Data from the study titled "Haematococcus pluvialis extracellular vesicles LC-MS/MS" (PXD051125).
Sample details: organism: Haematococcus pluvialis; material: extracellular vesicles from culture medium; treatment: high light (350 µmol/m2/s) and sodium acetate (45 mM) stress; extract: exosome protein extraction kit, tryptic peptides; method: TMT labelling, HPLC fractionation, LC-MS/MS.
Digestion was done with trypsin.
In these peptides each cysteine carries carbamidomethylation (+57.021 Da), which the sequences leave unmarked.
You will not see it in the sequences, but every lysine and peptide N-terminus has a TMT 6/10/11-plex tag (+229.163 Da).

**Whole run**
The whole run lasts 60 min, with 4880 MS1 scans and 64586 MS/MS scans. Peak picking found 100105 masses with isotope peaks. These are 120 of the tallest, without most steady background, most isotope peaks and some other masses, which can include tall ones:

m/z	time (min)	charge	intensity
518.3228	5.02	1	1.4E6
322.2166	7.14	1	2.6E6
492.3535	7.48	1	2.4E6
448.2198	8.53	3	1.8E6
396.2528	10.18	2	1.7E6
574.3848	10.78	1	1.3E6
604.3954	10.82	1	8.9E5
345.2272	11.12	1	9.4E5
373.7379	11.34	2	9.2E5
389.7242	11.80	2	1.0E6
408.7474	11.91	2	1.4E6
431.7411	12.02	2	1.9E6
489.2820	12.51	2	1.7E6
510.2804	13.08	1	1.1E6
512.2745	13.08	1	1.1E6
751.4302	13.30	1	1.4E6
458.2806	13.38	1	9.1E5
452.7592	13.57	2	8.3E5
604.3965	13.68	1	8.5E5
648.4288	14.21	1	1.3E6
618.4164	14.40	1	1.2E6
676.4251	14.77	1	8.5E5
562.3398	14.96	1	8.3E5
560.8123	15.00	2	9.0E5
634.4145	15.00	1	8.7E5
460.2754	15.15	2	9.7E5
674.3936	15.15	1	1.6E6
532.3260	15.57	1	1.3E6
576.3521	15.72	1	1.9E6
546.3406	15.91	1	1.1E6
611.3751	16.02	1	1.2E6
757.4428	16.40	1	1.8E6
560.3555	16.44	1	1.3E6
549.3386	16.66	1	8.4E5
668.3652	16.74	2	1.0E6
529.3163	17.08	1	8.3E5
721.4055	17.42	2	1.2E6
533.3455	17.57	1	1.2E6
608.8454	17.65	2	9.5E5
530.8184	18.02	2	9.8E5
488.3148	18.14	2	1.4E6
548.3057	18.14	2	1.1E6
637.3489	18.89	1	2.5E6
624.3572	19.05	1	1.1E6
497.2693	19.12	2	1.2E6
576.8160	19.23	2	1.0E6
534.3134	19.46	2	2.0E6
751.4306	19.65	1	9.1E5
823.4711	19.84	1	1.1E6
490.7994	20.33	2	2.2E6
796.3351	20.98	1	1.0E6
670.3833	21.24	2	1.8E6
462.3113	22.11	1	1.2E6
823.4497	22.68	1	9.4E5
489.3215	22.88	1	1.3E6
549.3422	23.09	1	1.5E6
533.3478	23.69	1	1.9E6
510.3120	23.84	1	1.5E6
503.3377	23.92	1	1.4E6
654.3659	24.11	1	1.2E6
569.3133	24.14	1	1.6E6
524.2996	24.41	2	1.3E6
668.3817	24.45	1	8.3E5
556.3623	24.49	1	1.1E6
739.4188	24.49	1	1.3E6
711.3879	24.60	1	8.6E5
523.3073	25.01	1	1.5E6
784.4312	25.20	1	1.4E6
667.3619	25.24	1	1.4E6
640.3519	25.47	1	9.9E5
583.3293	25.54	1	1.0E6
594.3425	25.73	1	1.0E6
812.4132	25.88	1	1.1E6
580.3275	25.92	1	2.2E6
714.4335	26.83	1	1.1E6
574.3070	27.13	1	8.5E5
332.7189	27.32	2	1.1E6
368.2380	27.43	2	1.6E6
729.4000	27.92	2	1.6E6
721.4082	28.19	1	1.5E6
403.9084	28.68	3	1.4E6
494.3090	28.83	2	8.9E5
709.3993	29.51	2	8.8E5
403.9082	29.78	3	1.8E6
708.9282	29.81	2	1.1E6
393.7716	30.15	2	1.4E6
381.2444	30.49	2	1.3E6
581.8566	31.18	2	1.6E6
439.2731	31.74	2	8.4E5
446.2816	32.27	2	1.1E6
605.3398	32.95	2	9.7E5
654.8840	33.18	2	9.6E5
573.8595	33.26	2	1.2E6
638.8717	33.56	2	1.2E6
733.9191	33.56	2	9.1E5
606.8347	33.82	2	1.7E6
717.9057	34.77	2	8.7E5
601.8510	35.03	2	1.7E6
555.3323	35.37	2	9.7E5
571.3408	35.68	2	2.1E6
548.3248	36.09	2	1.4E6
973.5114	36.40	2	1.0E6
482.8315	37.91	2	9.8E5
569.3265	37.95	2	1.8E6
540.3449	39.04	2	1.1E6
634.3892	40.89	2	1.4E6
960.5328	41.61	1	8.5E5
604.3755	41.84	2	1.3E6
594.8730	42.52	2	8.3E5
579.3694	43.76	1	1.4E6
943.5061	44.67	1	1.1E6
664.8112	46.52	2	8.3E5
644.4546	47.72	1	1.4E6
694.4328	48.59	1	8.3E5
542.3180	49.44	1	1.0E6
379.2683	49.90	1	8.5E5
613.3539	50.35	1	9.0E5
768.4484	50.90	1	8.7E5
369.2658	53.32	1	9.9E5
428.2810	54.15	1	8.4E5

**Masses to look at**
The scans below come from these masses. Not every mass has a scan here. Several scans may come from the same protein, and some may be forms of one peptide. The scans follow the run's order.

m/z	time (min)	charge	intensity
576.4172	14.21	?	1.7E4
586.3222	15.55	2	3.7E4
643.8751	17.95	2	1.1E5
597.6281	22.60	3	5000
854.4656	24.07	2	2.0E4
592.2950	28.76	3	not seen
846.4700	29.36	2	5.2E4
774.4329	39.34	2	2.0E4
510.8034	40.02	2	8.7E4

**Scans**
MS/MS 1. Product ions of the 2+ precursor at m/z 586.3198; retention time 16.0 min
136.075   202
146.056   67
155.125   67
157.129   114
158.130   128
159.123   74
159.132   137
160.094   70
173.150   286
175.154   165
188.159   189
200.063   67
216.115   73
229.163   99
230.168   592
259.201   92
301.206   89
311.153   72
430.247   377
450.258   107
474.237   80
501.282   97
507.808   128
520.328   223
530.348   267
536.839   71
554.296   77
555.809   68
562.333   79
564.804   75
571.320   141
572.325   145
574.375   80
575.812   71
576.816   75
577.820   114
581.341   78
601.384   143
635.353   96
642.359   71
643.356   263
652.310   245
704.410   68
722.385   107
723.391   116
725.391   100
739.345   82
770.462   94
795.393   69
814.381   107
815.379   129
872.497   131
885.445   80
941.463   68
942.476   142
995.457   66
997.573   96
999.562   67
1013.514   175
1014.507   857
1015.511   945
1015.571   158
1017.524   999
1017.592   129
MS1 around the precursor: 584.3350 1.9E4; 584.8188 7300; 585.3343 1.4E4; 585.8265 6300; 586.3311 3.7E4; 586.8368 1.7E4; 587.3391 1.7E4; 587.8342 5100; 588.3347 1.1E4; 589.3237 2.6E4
Suggested sequence: GYSDSGK - favoured
Source protein: Phosphoenolpyruvate carboxylase 4 (HaLaN_29239, A0A6A0ABZ8, Haematococcus lacustris), if the peptide is right
Fragment assignments: y3 520.328 | y4 635.353 | y5 722.385 | y6 885.445 | b2 450.258 | b4 652.310 | b5 739.345 | a1 259.201 | Y immonium 136.075 | intact tag 230.168

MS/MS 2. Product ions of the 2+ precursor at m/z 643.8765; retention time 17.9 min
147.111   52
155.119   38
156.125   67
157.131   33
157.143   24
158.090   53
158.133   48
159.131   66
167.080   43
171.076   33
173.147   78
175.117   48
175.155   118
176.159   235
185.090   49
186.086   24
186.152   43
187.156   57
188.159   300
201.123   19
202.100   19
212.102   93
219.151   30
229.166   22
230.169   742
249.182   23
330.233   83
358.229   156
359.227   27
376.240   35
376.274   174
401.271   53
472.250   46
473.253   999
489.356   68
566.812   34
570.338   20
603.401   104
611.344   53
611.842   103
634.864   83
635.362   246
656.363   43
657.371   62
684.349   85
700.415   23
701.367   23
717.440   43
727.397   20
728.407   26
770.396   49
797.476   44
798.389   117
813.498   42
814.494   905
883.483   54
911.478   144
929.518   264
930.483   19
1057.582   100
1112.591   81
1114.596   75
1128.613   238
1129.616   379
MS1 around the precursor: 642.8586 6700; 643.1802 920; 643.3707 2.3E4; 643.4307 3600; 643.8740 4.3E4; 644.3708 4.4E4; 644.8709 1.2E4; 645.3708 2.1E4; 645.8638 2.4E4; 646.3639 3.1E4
Suggested sequence: QDPNNIK - secure
Source protein: Phosphoenolpyruvate carboxylase 4 (HaLaN_29239, A0A6A0ABZ8, Haematococcus lacustris)
Fragment assignments: y1 376.274 | y2 489.356 | y3 603.401 | y4 717.440 | y4(2+) 359.227 | y5 814.494 | y6 929.518 | b1 358.229 | b2 473.253 | b4 684.349 | b5 798.389 | b6 911.478 | y4-NH3 700.415 | y5-NH3 797.476 | a1 330.233 | a5 770.396 | a6 883.483 | prec-H2O(2+) 634.864 | prec-NH3(2+) 635.362 | PN internal 212.102 | intact tag 230.169

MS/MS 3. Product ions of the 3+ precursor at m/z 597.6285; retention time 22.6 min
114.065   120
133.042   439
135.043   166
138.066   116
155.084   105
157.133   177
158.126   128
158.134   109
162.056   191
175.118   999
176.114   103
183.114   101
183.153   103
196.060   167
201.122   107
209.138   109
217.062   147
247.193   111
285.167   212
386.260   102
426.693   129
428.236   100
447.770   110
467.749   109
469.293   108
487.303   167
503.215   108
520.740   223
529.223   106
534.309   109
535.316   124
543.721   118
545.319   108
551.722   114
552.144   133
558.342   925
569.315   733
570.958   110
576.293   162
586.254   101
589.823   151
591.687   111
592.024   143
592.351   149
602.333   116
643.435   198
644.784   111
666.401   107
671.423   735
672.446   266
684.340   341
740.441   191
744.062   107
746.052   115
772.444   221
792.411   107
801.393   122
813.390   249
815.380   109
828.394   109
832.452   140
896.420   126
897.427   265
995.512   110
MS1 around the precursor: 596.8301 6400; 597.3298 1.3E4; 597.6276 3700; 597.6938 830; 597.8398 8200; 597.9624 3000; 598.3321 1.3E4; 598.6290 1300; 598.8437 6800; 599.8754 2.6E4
Suggested sequence: GVTALCM(ox)EDGTVHR - secure
Source protein: succinate dehydrogenase (HaLaN_29098, A0A6A0AEI3, Haematococcus lacustris)
Fragment assignments: y1 175.118 | y5 569.315 | y6 684.340 | y7 813.390 | b2 386.260 | b3 487.303 | b4 558.342 | b5 671.423 | y8-CH4SO 896.420 | y9-H2O(2+) 551.722 | b3-H2O 469.293 | a5 643.435 | prec-CH4SO(3+) 576.293 | CM(ox)ED internal 552.144 | C(cam) immonium 133.042

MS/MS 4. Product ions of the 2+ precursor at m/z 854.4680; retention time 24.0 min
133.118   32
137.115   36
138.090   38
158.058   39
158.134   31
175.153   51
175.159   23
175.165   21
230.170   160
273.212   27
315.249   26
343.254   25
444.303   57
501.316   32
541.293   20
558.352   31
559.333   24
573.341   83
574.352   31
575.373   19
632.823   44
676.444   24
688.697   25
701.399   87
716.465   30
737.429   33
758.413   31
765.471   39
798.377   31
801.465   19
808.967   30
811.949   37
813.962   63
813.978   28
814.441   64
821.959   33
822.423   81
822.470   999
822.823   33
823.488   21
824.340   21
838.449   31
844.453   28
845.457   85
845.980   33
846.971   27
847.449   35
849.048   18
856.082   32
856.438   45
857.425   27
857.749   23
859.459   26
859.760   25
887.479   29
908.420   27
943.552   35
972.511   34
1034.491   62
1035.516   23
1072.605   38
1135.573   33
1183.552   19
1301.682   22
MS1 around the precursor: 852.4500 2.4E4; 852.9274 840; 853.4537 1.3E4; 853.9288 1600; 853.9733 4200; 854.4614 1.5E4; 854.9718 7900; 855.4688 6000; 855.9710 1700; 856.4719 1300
Suggested sequence: ITEQGEM(ox)VQAK - secure
Source protein: Phosphoenolpyruvate carboxylase 4 (HaLaN_29239, A0A6A0ABZ8, Haematococcus lacustris)
Fragment assignments: y3 575.373 | y9(2+) 632.823 | b1 343.254 | b2 444.303 | b3 573.341 | b4 701.399 | b5 758.413 | b6 887.479 | b7 1034.491 | y3-NH3 558.352 | y10-CH4SO 1301.682 | prec-CH4SO(2+) 822.470 | prec-H2O(2+) 845.457 | intact tag 230.170

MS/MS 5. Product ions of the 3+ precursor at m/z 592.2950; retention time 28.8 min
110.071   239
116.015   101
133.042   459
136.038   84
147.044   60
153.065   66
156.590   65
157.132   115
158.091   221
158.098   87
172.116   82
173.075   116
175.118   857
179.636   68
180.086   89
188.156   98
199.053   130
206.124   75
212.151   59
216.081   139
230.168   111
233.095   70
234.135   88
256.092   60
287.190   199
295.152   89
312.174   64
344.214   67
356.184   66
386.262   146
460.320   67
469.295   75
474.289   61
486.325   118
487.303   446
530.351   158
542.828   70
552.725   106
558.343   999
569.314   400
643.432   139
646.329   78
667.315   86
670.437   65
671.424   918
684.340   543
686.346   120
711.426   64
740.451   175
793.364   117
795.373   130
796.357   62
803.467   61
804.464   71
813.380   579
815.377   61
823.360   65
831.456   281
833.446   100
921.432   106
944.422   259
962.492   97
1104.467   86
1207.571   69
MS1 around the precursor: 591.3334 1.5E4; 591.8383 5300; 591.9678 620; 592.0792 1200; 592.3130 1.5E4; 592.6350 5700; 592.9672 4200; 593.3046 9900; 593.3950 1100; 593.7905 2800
Against scan 3, the neutral mass is about 16.00 Da lighter. The peaks in common include that scan's b2, b3, b4, b5, y1, y5, y6 and y7.
Suggested sequence: GVTALCMEDGTVHR - secure
Source protein: succinate dehydrogenase (HaLaN_29098, A0A6A0AEI3, Haematococcus lacustris)
Fragment assignments: y1 175.118 | y2 312.174 | y2(2+) 156.590 | y3(2+) 206.124 | y5 569.314 | y6 684.340 | y7 813.380 | y8 944.422 | y9 1104.467 | y9(2+) 552.725 | b1 287.190 | b2 386.262 | b3 487.303 | b4 558.343 | b5 671.424 | b6 831.456 | b7 962.492 | y1-NH3 158.091 | y2-NH3 295.152 | y6-NH3 667.315 | y7-H2O 795.373 | y7-NH3 796.357 | b3-H2O 469.295 | a5 643.432 | H immonium 110.071 | C(cam) immonium 133.042 | intact tag 230.168

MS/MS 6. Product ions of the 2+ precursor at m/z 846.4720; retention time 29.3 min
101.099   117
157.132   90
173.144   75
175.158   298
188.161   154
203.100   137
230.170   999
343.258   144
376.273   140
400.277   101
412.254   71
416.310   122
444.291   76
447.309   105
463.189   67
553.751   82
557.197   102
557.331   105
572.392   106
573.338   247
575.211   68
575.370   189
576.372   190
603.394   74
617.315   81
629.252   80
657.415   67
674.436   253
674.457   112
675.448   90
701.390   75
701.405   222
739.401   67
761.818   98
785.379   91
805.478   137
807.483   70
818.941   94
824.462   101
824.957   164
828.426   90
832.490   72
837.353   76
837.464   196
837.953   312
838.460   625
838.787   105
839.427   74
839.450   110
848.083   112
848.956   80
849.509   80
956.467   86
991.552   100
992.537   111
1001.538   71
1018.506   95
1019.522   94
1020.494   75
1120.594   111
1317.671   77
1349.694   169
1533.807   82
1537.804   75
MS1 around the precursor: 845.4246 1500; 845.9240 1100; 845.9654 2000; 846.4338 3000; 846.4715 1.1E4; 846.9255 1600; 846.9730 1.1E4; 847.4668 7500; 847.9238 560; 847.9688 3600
Compared with scan 4, the neutral mass is about 15.99 Da lighter. The peaks in common include scan 4's b1, b3, b4 and y3. Moved by the same mass: that scan's b7 to 1018.506.
Suggested sequence: ITEQGEMVQAK - secure
Source protein: Phosphoenolpyruvate carboxylase 4 (HaLaN_29239, A0A6A0ABZ8, Haematococcus lacustris)
Fragment assignments: y1 376.273 | y2 447.309 | y3 575.370 | y4 674.436 | y5 805.478 | y7 991.552 | y10 1349.694 | b1 343.258 | b3 573.338 | b4 701.405 | b7 1018.506 | y4-NH3 657.415 | a2 416.310 | prec-H2O(2+) 837.464 | prec-NH3(2+) 837.953 | intact tag 230.170 | prec-NH3(2+) M+1 838.460

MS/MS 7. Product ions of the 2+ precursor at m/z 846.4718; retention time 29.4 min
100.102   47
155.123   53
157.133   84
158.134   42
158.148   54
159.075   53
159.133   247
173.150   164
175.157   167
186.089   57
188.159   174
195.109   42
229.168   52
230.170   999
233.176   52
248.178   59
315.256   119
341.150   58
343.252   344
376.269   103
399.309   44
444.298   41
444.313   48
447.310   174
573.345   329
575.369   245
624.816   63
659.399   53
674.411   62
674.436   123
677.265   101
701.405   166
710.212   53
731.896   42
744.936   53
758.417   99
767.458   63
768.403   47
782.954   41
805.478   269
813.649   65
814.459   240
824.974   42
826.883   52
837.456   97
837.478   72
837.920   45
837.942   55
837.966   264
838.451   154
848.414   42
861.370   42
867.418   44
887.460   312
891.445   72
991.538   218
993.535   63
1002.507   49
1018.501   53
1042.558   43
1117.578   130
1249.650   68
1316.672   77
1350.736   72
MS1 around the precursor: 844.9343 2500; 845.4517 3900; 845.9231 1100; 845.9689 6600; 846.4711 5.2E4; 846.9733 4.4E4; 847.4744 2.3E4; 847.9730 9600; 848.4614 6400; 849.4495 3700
Same precursor as scan 6 and at about the same time. Shared peaks include that scan's b4, b7, y1, y2, y3, y4, y5 and y7.
Suggested sequence: ITEQGEMVQAK - secure
Source protein: Phosphoenolpyruvate carboxylase 4 (HaLaN_29239, A0A6A0ABZ8, Haematococcus lacustris)
Fragment assignments: y1 376.269 | y2 447.310 | y3 575.369 | y4 674.436 | y5 805.478 | y7 991.538 | y9(2+) 624.816 | b1 343.252 | b2 444.298 | b3 573.345 | b4 701.405 | b5 758.417 | b6 887.460 | b7 1018.501 | b8 1117.578 | b10 1316.672 | a1 315.256 | prec-H2O(2+) 837.478 | prec-NH3(2+) 837.966 | intact tag 230.170

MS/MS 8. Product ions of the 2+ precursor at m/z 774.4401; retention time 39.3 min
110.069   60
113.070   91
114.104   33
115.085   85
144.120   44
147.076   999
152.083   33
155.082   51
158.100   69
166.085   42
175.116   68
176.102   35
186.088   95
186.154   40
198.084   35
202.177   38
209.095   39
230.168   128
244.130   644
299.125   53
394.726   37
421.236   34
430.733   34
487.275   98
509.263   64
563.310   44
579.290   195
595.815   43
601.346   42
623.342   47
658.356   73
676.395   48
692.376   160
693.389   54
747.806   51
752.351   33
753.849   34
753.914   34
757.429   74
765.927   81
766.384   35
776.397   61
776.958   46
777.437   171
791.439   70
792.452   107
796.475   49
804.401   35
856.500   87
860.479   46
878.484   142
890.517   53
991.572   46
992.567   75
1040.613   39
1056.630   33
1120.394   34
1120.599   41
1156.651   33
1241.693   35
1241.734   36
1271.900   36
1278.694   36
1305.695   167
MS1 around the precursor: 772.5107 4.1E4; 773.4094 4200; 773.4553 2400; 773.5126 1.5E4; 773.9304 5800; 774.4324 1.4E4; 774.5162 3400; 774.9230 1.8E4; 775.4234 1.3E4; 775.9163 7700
Suggested sequence: YDAIVVGAGGAGLR - secure
Source protein: succinate dehydrogenase (HaLaN_29098, A0A6A0AEI3, Haematococcus lacustris)
Fragment assignments: y1 175.116 | y7 601.346 | y8 658.356 | y9 757.429 | y10 856.500 | y12 1040.613 | b3 579.290 | b4 692.376 | b5 791.439 | b6 890.517 | prec-NH3(2+) 765.927 | intact tag 230.168

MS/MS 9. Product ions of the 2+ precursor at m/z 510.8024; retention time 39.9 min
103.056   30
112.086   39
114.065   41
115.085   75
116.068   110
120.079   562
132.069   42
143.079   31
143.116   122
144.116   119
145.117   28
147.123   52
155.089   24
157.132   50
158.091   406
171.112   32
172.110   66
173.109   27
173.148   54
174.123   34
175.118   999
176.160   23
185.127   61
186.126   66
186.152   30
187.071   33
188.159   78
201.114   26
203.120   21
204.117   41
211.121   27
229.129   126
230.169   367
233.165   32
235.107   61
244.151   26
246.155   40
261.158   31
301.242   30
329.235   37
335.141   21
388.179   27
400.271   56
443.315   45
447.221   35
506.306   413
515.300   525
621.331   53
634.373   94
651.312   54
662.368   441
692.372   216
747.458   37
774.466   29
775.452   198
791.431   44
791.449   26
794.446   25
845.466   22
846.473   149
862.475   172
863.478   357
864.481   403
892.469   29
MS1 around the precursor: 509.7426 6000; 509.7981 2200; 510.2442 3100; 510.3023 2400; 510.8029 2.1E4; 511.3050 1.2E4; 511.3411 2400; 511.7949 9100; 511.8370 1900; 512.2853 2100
Suggested sequence: VADFLAR - probable
Source protein: glycerol-3-phosphate dehydrogenase (HaLaN_09153, A0A699Z2R6, Haematococcus lacustris)
Fragment assignments: y1 175.118 | y2 246.155 | y4 506.306 | y5 621.331 | y6 692.372 | b1 329.235 | b2 400.271 | b3 515.300 | b4 662.368 | b5 775.452 | y1-NH3 158.091 | y2-NH3 229.129 | a1 301.242 | a4 634.373 | a5 747.458 | LA-CO internal 157.132 | LA internal 185.127 | AD internal 187.071 | FL-CO internal 233.165 | FL internal 261.158 | ADFL internal 447.221 | R-NH3 immonium 112.086 | F immonium 120.079 | intact tag 230.169

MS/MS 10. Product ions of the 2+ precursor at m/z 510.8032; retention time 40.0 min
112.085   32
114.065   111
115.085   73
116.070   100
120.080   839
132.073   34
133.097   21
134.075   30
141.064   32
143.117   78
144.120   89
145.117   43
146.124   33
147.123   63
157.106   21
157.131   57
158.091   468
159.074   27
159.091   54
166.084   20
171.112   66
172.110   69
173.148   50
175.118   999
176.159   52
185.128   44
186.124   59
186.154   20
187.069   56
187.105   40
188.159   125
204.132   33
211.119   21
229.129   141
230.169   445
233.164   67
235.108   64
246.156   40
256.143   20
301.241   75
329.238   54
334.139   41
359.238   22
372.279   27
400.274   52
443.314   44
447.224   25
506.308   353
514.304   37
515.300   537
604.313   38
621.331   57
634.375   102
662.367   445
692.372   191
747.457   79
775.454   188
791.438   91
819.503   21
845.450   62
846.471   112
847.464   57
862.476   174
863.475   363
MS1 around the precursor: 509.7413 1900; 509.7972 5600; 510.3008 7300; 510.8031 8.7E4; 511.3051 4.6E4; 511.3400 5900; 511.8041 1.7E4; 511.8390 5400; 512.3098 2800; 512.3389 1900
The same precursor as scan 9 and at about the same time. Shared peaks include scan 9's b3, b4, b5, y1, y2, y4, y5 and y6.
Suggested sequence: VADFLAR - probable
Source protein: glycerol-3-phosphate dehydrogenase (HaLaN_09153, A0A699Z2R6, Haematococcus lacustris)
Fragment assignments: y1 175.118 | y2 246.156 | y3 359.238 | y4 506.308 | y5 621.331 | y6 692.372 | b1 329.238 | b2 400.274 | b3 515.300 | b4 662.367 | b5 775.454 | y1-H2O 157.106 | y1-NH3 158.091 | y2-NH3 229.129 | y5-NH3 604.313 | a1 301.241 | a2 372.279 | a4 634.375 | a5 747.457 | LA-CO internal 157.131 | AD-CO internal 159.074 | LA internal 185.128 | AD internal 187.069 | ADF internal 334.139 | ADFL internal 447.224 | R-NH3 immonium 112.085 | F immonium 120.080 | intact tag 230.169

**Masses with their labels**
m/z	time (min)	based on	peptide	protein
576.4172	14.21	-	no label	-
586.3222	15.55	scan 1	GYSDSGK (uncertain)	Phosphoenolpyruvate carboxylase 4 (A0A6A0ABZ8), if the peptide is right
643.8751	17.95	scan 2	QDPNNIK	Phosphoenolpyruvate carboxylase 4 (A0A6A0ABZ8)
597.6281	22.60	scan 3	GVTALCM(ox)EDGTVHR	succinate dehydrogenase (A0A6A0AEI3)
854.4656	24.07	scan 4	ITEQGEM(ox)VQAK	Phosphoenolpyruvate carboxylase 4 (A0A6A0ABZ8)
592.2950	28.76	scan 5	GVTALCMEDGTVHR	succinate dehydrogenase (A0A6A0AEI3)
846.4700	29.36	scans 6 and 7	ITEQGEMVQAK	Phosphoenolpyruvate carboxylase 4 (A0A6A0ABZ8)
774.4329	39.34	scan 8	YDAIVVGAGGAGLR	succinate dehydrogenase (A0A6A0AEI3)
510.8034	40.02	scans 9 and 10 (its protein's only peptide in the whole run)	VADFLAR	glycerol-3-phosphate dehydrogenase (A0A699Z2R6) (rests on one peptide)

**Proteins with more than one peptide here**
- Scans 2, 4, 6 and 7: 2 peptides of Phosphoenolpyruvate carboxylase 4 (HaLaN_29239, A0A6A0ABZ8, Haematococcus lacustris). These scans cover residues 208-218 and 592-598 of its 618 residues. Scan 1 may belong here too.
- Scans 3, 5 and 8: 2 peptides of succinate dehydrogenase (HaLaN_29098, A0A6A0AEI3, Haematococcus lacustris). These scans cover residues 35-48 and 207-220 of its 472 residues.